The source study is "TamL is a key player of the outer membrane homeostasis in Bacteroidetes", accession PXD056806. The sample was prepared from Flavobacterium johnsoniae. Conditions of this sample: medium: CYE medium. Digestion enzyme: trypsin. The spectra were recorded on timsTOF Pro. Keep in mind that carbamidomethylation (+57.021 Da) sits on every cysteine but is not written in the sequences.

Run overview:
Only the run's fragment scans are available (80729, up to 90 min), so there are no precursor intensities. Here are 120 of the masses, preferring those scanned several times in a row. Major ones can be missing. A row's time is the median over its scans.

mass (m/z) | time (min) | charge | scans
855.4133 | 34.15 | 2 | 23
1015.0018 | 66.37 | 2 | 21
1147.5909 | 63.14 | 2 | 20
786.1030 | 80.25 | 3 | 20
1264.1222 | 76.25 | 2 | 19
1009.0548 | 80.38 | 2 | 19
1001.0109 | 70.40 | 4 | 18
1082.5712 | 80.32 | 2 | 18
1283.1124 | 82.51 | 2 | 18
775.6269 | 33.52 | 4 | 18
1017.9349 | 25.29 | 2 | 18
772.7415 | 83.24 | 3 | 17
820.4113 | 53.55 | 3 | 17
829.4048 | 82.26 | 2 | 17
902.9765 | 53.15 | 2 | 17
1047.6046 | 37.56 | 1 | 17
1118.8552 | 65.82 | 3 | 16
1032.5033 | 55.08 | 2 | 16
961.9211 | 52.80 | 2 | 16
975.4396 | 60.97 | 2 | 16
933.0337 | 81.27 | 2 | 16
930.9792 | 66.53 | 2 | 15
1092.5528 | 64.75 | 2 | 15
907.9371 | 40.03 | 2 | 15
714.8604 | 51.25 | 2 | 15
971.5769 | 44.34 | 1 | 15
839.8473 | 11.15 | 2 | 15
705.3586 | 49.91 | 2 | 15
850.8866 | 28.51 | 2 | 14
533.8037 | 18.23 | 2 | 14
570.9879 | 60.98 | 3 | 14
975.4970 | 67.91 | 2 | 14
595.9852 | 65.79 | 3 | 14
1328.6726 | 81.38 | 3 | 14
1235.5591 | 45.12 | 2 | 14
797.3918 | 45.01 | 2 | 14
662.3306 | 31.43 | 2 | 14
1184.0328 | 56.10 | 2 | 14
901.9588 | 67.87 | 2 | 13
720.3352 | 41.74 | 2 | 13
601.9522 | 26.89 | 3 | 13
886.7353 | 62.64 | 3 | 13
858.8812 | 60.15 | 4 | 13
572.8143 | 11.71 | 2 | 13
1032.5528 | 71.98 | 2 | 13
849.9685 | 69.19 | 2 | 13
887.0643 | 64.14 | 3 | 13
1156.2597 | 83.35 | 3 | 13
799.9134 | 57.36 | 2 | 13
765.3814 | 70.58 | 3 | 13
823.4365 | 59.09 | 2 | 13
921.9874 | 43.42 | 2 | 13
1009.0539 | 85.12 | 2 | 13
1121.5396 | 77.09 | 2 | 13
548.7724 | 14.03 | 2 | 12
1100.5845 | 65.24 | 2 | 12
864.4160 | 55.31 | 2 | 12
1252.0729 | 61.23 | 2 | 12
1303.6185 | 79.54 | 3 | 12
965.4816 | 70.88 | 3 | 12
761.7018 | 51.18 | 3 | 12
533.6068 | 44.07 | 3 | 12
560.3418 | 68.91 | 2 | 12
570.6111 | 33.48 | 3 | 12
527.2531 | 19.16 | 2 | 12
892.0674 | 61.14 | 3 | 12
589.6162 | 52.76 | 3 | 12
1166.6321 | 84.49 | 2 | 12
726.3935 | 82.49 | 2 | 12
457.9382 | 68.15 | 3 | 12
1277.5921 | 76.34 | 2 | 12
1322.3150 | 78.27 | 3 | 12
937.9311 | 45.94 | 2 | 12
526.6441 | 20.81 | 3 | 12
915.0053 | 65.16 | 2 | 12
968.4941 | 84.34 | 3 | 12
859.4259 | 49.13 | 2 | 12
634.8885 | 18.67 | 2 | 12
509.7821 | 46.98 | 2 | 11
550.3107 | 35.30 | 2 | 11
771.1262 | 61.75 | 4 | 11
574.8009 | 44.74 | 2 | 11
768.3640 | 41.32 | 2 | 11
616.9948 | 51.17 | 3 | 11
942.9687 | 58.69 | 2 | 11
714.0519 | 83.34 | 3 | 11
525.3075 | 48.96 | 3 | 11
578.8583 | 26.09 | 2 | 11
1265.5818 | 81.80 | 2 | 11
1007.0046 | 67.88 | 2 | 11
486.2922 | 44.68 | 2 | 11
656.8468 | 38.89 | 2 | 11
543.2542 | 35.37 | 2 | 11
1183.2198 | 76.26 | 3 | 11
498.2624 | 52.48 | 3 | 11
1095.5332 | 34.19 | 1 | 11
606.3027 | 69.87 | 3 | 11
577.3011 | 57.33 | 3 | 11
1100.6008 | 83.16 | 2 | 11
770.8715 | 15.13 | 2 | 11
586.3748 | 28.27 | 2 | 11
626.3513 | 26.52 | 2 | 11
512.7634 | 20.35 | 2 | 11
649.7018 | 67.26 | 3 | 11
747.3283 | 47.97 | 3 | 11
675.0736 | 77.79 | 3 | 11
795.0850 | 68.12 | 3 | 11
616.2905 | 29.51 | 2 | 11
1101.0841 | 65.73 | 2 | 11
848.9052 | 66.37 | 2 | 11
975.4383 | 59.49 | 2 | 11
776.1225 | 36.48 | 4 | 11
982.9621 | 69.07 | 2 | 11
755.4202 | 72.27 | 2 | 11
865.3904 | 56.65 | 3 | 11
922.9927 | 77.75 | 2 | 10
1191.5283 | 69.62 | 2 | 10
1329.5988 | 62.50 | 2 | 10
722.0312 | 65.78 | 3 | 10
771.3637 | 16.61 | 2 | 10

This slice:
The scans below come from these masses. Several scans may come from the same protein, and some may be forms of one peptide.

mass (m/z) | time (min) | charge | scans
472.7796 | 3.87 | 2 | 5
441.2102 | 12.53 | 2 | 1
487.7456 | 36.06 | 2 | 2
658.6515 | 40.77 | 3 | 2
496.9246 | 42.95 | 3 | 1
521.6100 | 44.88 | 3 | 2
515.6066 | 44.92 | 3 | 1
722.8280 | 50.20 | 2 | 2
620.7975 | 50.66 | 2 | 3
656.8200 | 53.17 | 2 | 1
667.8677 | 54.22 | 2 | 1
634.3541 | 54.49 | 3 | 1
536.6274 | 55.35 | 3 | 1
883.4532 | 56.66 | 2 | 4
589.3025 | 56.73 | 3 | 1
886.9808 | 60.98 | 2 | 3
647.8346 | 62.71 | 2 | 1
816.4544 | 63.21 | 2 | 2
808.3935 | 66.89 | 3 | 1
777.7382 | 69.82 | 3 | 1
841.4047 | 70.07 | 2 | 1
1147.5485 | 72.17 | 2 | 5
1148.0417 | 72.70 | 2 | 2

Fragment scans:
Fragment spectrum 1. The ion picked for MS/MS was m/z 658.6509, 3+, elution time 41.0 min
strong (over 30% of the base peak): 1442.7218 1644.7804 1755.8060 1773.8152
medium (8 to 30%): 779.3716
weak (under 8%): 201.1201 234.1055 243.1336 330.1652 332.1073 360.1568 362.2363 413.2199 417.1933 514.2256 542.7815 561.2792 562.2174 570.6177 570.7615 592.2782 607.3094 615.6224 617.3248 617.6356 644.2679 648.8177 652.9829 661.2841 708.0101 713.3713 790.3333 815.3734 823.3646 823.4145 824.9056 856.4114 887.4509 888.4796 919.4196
Leading candidate: SLESDPDFVKSYEDSKK
Certainty: 0.90
From: cytochrome-c oxidase (Fjoh_2537, A5FGW0)
Peak identities: 1773.8152 -> y15, 1644.7804 -> y14, 1442.7218 -> y12, 1755.8060 -> y15-H2O, 779.3716 -> y13++, 652.9829 -> p-NH3+++, 417.1933 -> b4, 332.1073 -> int. ESD, 856.4114 -> y7, 201.1201 -> b2, 243.1336 -> int. LE, 362.2363 -> y3, 330.1652 -> b3, 607.3094 -> y10-NH3++, 360.1568 -> int. PDF

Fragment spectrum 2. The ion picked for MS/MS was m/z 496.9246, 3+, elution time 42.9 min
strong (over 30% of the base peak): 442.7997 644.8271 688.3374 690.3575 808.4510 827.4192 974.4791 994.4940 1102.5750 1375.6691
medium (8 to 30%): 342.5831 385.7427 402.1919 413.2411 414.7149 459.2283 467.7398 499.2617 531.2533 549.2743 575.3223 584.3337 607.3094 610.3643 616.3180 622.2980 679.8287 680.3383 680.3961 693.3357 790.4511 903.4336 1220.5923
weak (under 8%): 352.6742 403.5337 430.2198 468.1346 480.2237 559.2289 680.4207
Leading candidate: LSGEKFHSWLER
Certainty: 0.99
From: cytochrome-c oxidase (Fjoh_2537, A5FGW0)
Peak identities: 1375.6691 -> y11, 688.3374 -> y11++, 827.4192 -> y6, 690.3575 -> y5, 644.8271 -> y10++, 974.4791 -> y7, 1102.5750 -> y8, 459.2283 -> y11+++, 607.3094 -> y9-H2O++, 679.8287 -> y11-NH3++, 616.3180 -> y9++, 430.2198 -> y10+++

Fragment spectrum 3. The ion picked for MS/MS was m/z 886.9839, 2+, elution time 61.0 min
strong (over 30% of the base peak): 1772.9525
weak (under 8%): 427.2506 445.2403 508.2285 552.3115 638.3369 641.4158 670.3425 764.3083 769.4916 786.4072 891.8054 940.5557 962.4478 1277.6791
Leading candidate: ALLEAGDYEGLQRLPK
Certainty: 0.90
From: Small ribosomal subunit protein uS14 (rpsN, A5FN08)
Peak identities: 1772.9525 -> p, 638.3369 -> y11++, 427.2506 -> b4, 641.4158 -> y5, 670.3425 -> b7, 552.3115 -> y9++, 940.5557 -> y8, 786.4072 -> y14-NH3++, 962.4478 -> b9

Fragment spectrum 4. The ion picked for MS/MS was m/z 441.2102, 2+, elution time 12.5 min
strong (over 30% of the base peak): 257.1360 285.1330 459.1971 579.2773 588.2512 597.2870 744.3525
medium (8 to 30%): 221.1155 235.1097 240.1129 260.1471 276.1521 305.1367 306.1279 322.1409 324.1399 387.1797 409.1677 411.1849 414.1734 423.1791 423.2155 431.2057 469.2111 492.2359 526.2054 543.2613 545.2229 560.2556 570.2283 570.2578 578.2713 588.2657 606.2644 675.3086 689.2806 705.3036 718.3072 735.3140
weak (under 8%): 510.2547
Leading candidate: HFSSFEK
Certainty: 0.99
From: Putative hydrolase of the HAD superfamily (SAMN05444388_10857, A0A1M5R967)
Peak identities: 744.3525 -> y6, 459.1971 -> b4, 588.2512 -> b5-H2O, 597.2870 -> y5, 285.1330 -> b2, 257.1360 -> a2, 579.2773 -> y5-H2O, 578.2713 -> a5, 606.2644 -> b5, 492.2359 -> y4-H2O, 735.3140 -> b6, 423.2155 -> y3, 322.1409 -> int. FSS, 276.1521 -> y2, 510.2547 -> y4

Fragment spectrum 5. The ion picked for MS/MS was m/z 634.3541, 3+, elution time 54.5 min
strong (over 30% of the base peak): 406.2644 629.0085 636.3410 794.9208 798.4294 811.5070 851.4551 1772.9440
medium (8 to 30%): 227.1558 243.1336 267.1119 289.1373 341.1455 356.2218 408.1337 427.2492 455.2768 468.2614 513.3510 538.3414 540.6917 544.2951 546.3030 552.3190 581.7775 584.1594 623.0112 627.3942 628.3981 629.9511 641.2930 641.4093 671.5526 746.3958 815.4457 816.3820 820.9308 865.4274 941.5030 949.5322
Compared with scan 3, the neutral mass is about 128.09 Da heavier. The peaks in common include scan 3's y5 and y9++. Moved by the same mass: scan 3's b7 to 798.4294 (b8 here).
Leading candidate: KALLEAGDYEGLQRLPK
Certainty: 0.90
From: Small ribosomal subunit protein uS14 (rpsN, A5FN08)
Peak identities: 1772.9440 -> y16, 811.5070 -> y7, 851.4551 -> y15++, 798.4294 -> b8, 794.9208 -> y14++, 406.2644 -> y7++, 641.4093 -> y5, 552.3190 -> y9++, 243.1336 -> int. LE, 513.3510 -> y4, 820.9308 -> b15-NH3++

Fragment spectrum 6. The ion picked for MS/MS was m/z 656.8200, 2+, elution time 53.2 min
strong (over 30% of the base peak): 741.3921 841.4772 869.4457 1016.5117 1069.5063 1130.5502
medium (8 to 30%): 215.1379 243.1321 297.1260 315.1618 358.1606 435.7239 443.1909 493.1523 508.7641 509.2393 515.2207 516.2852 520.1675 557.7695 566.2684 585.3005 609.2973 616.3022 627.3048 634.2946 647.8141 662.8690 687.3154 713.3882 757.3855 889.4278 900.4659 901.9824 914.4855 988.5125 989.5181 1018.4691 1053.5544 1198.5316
Leading candidate: unidentified
Some peaks fit a peptide that may have been co-isolated: IEDNRLQFNY (2+), giving 243.1321 -> b2, 358.1606 -> b3, 443.1909 -> y3, 741.3921 -> b6, 869.4457 -> b7, 1016.5117 -> b8, 1069.5063 -> y8

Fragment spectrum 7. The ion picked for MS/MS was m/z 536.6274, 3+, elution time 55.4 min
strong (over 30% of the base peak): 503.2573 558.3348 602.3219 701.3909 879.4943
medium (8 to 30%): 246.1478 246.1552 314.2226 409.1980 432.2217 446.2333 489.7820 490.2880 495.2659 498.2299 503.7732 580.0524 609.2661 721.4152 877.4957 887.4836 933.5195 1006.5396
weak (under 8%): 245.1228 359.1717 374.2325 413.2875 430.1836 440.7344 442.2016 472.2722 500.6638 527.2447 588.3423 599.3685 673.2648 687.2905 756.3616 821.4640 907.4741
Leading candidate: KGKPFYWVVAADAR
Certainty: 0.99
From: Small ribosomal subunit protein bS16 (rpsP, A5FKD9)
Peak identities: 503.2573 -> y5, 602.3219 -> y6, 701.3909 -> y7, 558.3348 -> b5, 1006.5396 -> b8, 721.4152 -> b6, 432.2217 -> y4, 246.1552 -> y2, 314.2226 -> b3, 887.4836 -> y8, 495.2659 -> b8-NH3++, 503.7732 -> b8++, 907.4741 -> b7

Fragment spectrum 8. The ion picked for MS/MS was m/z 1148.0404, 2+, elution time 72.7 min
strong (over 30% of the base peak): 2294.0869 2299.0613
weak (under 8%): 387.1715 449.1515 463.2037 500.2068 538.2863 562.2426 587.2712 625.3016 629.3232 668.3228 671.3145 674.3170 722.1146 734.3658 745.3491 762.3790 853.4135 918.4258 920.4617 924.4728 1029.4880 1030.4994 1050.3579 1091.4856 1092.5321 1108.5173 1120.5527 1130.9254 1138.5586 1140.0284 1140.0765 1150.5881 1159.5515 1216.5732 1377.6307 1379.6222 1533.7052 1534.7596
Leading candidate: MN[+0.9840]AMISLGVPYSAQDVENAQR
Certainty: 0.55
Also possible: another sequence or form (0.45)
From: cytochrome-c oxidase (Fjoh_2537, A5FGW0), if the peptide is right
Peak identities: 449.1515 -> b4, 1377.6307 -> y12, 562.2426 -> b5, 1533.7052 -> y14, 1030.4994 -> y9, 918.4258 -> b9

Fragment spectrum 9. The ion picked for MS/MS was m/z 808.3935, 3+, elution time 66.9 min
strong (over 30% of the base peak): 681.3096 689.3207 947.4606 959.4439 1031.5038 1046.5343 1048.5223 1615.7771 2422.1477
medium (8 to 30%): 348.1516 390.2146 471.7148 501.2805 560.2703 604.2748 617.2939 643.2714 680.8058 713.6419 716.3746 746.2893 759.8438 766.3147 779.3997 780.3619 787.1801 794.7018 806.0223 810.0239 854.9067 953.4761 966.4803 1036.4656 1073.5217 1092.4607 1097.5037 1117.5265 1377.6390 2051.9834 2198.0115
Leading candidate: KMN[+0.9840]AMISLGVPYSAQDVENAQR
Certainty: 0.80
Also possible: another sequence or form (0.20)
From: cytochrome-c oxidase (Fjoh_2537, A5FGW0), if the peptide is right
Peak identities: 689.3207 -> y12++, 959.4439 -> y8, 1046.5343 -> b10, 947.4606 -> b9, 681.3096 -> y12-NH3++ M+1, 716.3746 -> y6, 680.8058 -> y12-NH3++, 617.2939 -> y5, 1377.6390 -> y12, 348.1516 -> int. PYS, 1117.5265 -> y10, 1073.5217 -> y20-H2O++, 471.7148 -> y8-NH3++

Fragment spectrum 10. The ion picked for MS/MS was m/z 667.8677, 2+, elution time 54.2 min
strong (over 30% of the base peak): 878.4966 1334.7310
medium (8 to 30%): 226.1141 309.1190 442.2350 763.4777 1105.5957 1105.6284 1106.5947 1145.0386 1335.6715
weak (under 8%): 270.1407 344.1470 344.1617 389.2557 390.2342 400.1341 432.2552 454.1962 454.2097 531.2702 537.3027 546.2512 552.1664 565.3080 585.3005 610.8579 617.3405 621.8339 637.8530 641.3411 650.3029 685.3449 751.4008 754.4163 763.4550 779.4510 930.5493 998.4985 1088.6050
Leading candidate: TQNLDLIFKDK
Certainty: 0.99
From: histidine kinase (SAMN05444388_108115, A0A1M5RET5)
Peak identities: 1334.7310 -> p, 878.4966 -> y7, 1105.6284 -> y9, 763.4777 -> y6, 344.1617 -> b3, 537.3027 -> y4, 617.3405 -> y10++, 389.2557 -> int. IFK, 1088.6050 -> y9-NH3, 685.3449 -> b6, 390.2342 -> y3

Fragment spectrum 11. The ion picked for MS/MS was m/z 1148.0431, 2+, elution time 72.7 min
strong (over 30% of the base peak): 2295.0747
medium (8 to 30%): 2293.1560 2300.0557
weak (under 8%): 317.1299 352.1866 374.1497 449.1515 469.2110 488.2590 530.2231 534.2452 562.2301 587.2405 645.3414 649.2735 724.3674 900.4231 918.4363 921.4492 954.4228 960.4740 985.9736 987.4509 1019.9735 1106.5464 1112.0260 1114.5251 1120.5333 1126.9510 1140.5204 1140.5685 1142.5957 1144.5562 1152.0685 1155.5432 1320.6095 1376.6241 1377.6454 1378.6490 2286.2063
Leading candidate: MN[+0.9840]AMISLGVPYSAQDVENAQR
Certainty: 0.60
Also possible: another sequence or form (0.40)
From: cytochrome-c oxidase (Fjoh_2537, A5FGW0), if the peptide is right
Peak identities: 2295.0747 -> p, 918.4363 -> b9, 562.2301 -> b5, 534.2452 -> a5, 1377.6454 -> y12, 900.4231 -> b9-H2O, 649.2735 -> b6, 449.1515 -> b4, 488.2590 -> y4

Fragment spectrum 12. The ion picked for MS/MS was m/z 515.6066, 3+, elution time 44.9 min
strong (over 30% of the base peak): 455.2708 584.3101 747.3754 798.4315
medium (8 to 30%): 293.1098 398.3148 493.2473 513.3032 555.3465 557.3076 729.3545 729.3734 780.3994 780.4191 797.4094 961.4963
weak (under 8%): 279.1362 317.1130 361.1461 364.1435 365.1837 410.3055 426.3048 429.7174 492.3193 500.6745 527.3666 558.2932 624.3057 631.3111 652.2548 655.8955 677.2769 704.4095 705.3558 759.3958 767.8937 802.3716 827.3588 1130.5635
Leading candidate: none found

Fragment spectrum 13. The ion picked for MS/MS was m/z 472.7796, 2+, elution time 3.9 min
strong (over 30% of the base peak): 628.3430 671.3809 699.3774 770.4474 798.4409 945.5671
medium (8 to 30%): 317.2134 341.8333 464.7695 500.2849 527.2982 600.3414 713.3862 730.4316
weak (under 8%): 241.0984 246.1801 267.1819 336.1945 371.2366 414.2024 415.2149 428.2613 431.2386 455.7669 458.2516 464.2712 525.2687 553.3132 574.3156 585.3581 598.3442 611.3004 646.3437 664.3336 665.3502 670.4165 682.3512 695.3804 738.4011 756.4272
Leading candidate: TLREQAVK
Certainty: 0.99
From: cytochrome-c oxidase (Fjoh_2537, A5FGW0)
Peak identities: 699.3774 -> b6, 671.3809 -> a6, 770.4474 -> a7, 798.4409 -> b7, 628.3430 -> b5, 713.3862 -> y6-NH3, 500.2849 -> b4, 317.2134 -> y3, 730.4316 -> y6, 600.3414 -> a5, 464.2712 -> p-NH3++, 246.1801 -> y2, 371.2366 -> b3, 682.3512 -> b6-NH3, 574.3156 -> y5

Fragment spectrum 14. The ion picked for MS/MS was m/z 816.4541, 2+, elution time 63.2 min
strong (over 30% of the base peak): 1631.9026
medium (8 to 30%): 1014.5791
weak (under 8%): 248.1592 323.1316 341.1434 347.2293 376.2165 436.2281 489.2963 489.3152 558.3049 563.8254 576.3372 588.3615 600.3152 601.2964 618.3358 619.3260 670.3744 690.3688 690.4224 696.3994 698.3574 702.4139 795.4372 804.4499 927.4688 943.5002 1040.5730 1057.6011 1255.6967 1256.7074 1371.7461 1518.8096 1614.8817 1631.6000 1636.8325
Leading candidate: LFDNKPLDISLTQK
Certainty: 0.99
From: cytochrome-c oxidase (Fjoh_2537, A5FGW0)
Peak identities: 1631.9026 -> p, 1014.5791 -> y9, 943.5002 -> b8, 601.2964 -> b5-NH3, 1371.7461 -> y12, 1518.8096 -> y13, 1256.7074 -> b11, 489.2963 -> y4, 618.3358 -> b5, 670.3744 -> b12-H2O++, 576.3372 -> y5, 804.4499 -> y7, 376.2165 -> y3, 698.3574 -> b6-NH3, 600.3152 -> b5-H2O

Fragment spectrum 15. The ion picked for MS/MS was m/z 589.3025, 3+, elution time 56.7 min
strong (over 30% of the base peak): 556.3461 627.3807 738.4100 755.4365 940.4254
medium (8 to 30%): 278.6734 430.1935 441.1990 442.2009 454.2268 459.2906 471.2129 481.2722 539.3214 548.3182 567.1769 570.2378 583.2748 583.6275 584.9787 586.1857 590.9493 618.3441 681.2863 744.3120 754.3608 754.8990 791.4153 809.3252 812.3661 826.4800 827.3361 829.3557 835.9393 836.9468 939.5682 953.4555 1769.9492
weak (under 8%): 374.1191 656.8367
Leading candidate: AGEPVEDELAQAPALQK
Certainty: 0.99
From: cytochrome-c oxidase (Fjoh_2537, A5FGW0)
Peak identities: 556.3461 -> y5, 627.3807 -> y6, 738.4100 -> y7-NH3, 755.4365 -> y7, 940.4254 -> b9, 826.4800 -> y8, 539.3214 -> y5-NH3, 459.2906 -> y4, 583.2748 -> b6, 754.8990 -> y14++, 827.3361 -> b8, 454.2268 -> b5, 583.6275 -> p-NH3+++, 809.3252 -> b8-H2O, 441.1990 -> int. PVED, 939.5682 -> y9, 278.6734 -> y5++, 570.2378 -> int. PVEDE, 374.1191 -> int. EDE, 656.8367 -> y12++

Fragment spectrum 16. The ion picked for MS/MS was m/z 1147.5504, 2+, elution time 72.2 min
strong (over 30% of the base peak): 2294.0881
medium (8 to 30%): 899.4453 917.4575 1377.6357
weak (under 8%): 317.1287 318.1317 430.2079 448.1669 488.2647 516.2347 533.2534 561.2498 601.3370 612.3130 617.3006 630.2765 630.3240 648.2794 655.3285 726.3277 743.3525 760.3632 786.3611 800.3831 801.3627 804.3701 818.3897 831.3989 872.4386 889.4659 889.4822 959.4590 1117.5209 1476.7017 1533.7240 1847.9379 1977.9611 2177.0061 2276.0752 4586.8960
Leading candidate: MNAMISLGVPYSAQDVENAQR
Certainty: 0.99
From: cytochrome-c oxidase (Fjoh_2537, A5FGW0)
Peak identities: 2294.0881 -> p, 1377.6357 -> y12, 917.4575 -> b9, 899.4453 -> b9-H2O, 818.3897 -> b8, 561.2498 -> b5, 630.2765 -> b6-H2O, 1533.7240 -> y14, 617.3006 -> y5, 831.3989 -> y7, 1476.7017 -> y13, 448.1669 -> b4, 648.2794 -> b6, 959.4590 -> y8, 1117.5209 -> y10, 430.2079 -> int. NAMI, 889.4659 -> a9, 1977.9611 -> y18, 533.2534 -> a5, 801.3627 -> b8-NH3, 488.2647 -> y4, 743.3525 -> b7-H2O, 800.3831 -> b8-H2O, 317.1287 -> b3

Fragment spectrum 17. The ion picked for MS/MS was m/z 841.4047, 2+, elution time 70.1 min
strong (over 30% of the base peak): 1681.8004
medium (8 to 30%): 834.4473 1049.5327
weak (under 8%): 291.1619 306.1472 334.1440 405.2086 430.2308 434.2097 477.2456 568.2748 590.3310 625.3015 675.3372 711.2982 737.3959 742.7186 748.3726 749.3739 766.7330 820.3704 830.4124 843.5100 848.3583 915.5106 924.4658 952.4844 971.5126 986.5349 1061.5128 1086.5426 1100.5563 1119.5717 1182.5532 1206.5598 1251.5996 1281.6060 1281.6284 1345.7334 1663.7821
Leading candidate: GEFVYDHPFLWGSK
Certainty: 0.99
From: cytochrome-c oxidase (Fjoh_2537, A5FGW0)
Peak identities: 1681.8004 -> p, 834.4473 -> y7, 848.3583 -> b7, 477.2456 -> y4, 711.2982 -> b6, 625.3015 -> y10++, 334.1440 -> b3, 971.5126 -> y8, 1086.5426 -> y9, 748.3726 -> y12++, 590.3310 -> y5, 306.1472 -> a3, 291.1619 -> y3, 737.3959 -> y6

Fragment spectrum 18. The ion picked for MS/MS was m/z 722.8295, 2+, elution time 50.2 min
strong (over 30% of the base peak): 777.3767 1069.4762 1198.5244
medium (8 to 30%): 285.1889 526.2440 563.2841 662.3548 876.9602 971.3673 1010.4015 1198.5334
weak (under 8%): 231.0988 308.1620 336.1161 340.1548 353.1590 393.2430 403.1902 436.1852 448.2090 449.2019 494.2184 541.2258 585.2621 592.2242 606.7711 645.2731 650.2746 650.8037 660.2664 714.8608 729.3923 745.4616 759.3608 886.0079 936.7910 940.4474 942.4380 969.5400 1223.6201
Leading candidate: KVGDYVDYEEID
Certainty: 0.99
From: DUF4834 domain-containing protein (SAMN05444388_105169, A0A1M7BNP5)
Peak identities: 1198.5244 -> b10, 1069.4762 -> b9, 777.3767 -> b7, 662.3548 -> b6, 526.2440 -> b9-H2O++, 285.1889 -> b3, 563.2841 -> b5, 940.4474 -> b8, 650.2746 -> y5-H2O, 336.1161 -> int. GDY, 541.2258 -> int. YVDY, 759.3608 -> b7-H2O

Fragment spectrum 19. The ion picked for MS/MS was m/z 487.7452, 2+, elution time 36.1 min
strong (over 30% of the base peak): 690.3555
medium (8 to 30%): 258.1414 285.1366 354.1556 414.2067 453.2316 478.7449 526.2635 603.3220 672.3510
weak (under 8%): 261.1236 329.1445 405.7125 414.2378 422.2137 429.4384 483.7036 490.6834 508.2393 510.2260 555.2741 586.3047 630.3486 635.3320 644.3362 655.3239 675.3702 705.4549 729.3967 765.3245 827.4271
Leading candidate: FHSWLER
Certainty: 0.95
From: cytochrome-c oxidase (Fjoh_2537, A5FGW0)
Peak identities: 690.3555 -> y5, 603.3220 -> y4, 414.2067 -> y6++, 478.7449 -> p-H2O++, 354.1556 -> b3-H2O, 672.3510 -> y5-H2O, 285.1366 -> b2, 827.4271 -> y6, 586.3047 -> y4-NH3

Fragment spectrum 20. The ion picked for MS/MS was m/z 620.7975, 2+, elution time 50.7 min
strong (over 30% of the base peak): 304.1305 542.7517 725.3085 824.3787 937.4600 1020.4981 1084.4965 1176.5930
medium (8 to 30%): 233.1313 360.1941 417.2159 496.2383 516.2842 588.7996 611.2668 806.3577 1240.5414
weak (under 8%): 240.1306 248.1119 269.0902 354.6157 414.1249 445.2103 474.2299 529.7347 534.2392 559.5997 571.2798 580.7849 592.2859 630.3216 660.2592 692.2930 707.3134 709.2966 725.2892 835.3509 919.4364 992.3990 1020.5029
Leading candidate: no peptide assigned

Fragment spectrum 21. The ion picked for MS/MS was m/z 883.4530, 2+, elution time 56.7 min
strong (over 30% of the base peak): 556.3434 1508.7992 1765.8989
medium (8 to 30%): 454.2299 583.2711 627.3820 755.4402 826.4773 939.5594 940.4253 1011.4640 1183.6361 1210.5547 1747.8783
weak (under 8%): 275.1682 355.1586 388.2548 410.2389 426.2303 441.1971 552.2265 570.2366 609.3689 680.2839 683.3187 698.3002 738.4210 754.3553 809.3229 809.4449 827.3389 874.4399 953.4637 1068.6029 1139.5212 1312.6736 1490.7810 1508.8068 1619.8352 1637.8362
Same neutral mass as scan 15, in a different charge state and at about the same time. Shared peaks include that scan's b6, b8, b9, y5, y6, y7, y8 and y9.
Leading candidate: AGEPVEDELAQAPALQK
Certainty: 0.99
From: cytochrome-c oxidase (Fjoh_2537, A5FGW0)
Peak identities: 1765.8989 -> p, 1508.7992 -> y14, 556.3434 -> y5, 627.3820 -> y6, 826.4773 -> y8, 755.4402 -> y7, 1210.5547 -> b12, 940.4253 -> b9, 583.2711 -> b6, 454.2299 -> b5, 1183.6361 -> y11, 939.5594 -> y9, 1011.4640 -> b10, 1312.6736 -> y12, 827.3389 -> b8, 1139.5212 -> b11, 1637.8362 -> y15, 698.3002 -> b7, 1490.7810 -> y14-H2O, 1068.6029 -> y10, 874.4399 -> p-H2O++, 441.1971 -> int. PVED, 388.2548 -> y3, 570.2366 -> int. PVEDE, 275.1682 -> y2, 410.2389 -> int. PALQ, 355.1586 -> b4, 680.2839 -> b7-H2O, 738.4210 -> y7-NH3, 809.3229 -> b8-H2O, 809.4449 -> y8-NH3, 1619.8352 -> y15-H2O

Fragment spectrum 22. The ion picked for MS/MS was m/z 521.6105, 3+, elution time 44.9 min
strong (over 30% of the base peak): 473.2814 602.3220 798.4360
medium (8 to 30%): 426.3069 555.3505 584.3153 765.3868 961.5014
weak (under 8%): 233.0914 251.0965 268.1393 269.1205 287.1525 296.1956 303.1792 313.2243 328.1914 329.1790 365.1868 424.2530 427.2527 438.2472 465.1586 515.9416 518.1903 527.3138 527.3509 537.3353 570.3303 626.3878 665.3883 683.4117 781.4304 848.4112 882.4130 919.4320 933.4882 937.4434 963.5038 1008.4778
Relative to scan 5, the neutral mass is about 338.23 Da lighter. Recurring here: that scan's b8. Moved by the same mass: that scan's y5 to 303.1792 (y2 here), y7 to 473.2814 (y4 here).
Leading candidate: KALLEAGDYEGLQR
Certainty: 0.99
From: Small ribosomal subunit protein uS14 (rpsN, A5FN08)
Peak identities: 473.2814 -> y4, 798.4360 -> b8, 602.3220 -> y5, 765.3868 -> y6, 555.3505 -> b5, 961.5014 -> b9, 584.3153 -> y5-H2O, 426.3069 -> b4, 303.1792 -> y2, 683.4117 -> b7, 937.4434 -> y8, 626.3878 -> b6, 515.9416 -> p-NH3+++, 427.2527 -> int. ALLE, 1008.4778 -> y9, 313.2243 -> b3, 919.4320 -> y8-H2O, 465.1586 -> int. GDYE, 665.3883 -> b7-H2O, 296.1956 -> b3-NH3, 537.3353 -> b5-H2O

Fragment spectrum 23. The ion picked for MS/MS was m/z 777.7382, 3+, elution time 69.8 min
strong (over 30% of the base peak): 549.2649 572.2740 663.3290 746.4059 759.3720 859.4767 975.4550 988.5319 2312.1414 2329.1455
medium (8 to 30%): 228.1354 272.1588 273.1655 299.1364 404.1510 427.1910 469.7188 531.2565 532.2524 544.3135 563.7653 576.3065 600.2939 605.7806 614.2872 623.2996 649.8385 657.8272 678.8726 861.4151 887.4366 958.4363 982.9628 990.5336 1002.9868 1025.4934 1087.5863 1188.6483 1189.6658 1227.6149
Leading candidate: IGTYNPNTNPATVELNLDSAVK
Certainty: 0.90
From: Small ribosomal subunit protein bS16 (rpsP, A5FKD9)
Peak identities: 746.4059 -> y7, 988.5319 -> y9, 859.4767 -> y8, 975.4550 -> b9, 549.2649 -> b5, 958.4363 -> b9-NH3, 531.2565 -> b5-H2O, 427.1910 -> int. NPNT, 861.4151 -> b8, 544.3135 -> y10++, 228.1354 -> int. LN, 678.8726 -> y13++, 1188.6483 -> y11, 1087.5863 -> y10, 272.1588 -> b3

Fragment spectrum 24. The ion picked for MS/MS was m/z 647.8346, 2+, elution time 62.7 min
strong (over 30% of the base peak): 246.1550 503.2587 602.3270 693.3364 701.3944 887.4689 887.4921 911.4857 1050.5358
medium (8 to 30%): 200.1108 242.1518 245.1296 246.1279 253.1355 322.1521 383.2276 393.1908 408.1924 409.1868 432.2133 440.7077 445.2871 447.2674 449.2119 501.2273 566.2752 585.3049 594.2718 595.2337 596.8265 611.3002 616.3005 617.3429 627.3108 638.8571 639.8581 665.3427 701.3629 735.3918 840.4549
Relative to scan 7, this peptide measures about 313.21 Da lighter. The peaks in common include scan 7's y2, y4, y5, y6, y7 and y8. Moved by the same mass: that scan's b5 to 245.1296 (b2 here), b7 to 594.2718 (b4 here), b8 to 693.3364 (b5 here).
Leading candidate: PFYWVVAADAR
Certainty: 0.99
From: Small ribosomal subunit protein bS16 (rpsP, A5FKD9)
Peak identities: 701.3944 -> y7, 1050.5358 -> y9, 602.3270 -> y6, 693.3364 -> b5, 887.4689 -> y8, 503.2587 -> y5, 246.1550 -> y2, 408.1924 -> b3, 594.2718 -> b4, 566.2752 -> a4, 585.3049 -> y6-NH3, 245.1296 -> b2, 432.2133 -> y4, 665.3427 -> a5, 242.1518 -> int. VAA

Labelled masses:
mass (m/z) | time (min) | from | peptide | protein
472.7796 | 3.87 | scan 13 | TLREQAVK | cytochrome-c oxidase (A5FGW0)
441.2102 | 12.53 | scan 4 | HFSSFEK | Putative hydrolase of the HAD superfamily (A0A1M5R967)
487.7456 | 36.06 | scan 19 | FHSWLER | cytochrome-c oxidase (A5FGW0)
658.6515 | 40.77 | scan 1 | SLESDPDFVKSYEDSKK | cytochrome-c oxidase (A5FGW0)
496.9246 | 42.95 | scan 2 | LSGEKFHSWLER | cytochrome-c oxidase (A5FGW0)
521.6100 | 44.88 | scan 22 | KALLEAGDYEGLQR | rpsN
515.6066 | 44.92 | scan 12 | unassigned | -
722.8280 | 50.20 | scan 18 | KVGDYVDYEEID | DUF4834 domain-containing protein (A0A1M7BNP5)
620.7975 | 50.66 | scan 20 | unassigned | -
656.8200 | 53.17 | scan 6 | unassigned | -
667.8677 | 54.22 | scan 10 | TQNLDLIFKDK | histidine kinase (A0A1M5RET5)
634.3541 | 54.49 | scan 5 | KALLEAGDYEGLQRLPK | rpsN
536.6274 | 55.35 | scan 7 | KGKPFYWVVAADAR | rpsP
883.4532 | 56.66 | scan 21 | AGEPVEDELAQAPALQK | cytochrome-c oxidase (A5FGW0)
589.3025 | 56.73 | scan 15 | AGEPVEDELAQAPALQK | cytochrome-c oxidase (A5FGW0)
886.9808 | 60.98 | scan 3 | ALLEAGDYEGLQRLPK | rpsN
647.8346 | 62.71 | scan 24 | PFYWVVAADAR | rpsP
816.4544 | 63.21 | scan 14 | LFDNKPLDISLTQK | cytochrome-c oxidase (A5FGW0)
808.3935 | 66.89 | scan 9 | KMN[+0.9840]AMISLGVPYSAQDVENAQR (uncertain) | cytochrome-c oxidase (A5FGW0), if the peptide is right
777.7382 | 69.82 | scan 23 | IGTYNPNTNPATVELNLDSAVK | rpsP
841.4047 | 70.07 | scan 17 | GEFVYDHPFLWGSK | cytochrome-c oxidase (A5FGW0)
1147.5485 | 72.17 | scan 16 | MNAMISLGVPYSAQDVENAQR | cytochrome-c oxidase (A5FGW0)
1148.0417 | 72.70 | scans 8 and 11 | MN[+0.9840]AMISLGVPYSAQDVENAQR (uncertain) | cytochrome-c oxidase (A5FGW0), if the peptide is right

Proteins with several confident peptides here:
- Scans 1, 2, 13, 14, 15, 16, 17, 19 and 21: 8 peptides of cytochrome-c oxidase (Fjoh_2537, A5FGW0). These scans cover residues 460-476, 482-493, 574-587, 627-640, 642-670 and 674-690 of its 727 residues. Scans 8, 9 and 11 may belong here too.
- Scans 3, 5 and 22: 3 peptides of Small ribosomal subunit protein uS14 (rpsN, A5FN08). These scans cover residues 25-41 of its 89 residues.
- Scans 7, 23 and 24: 3 peptides of Small ribosomal subunit protein bS16 (rpsP, A5FKD9). These scans cover residues 13-26 and 37-58 of its 188 residues.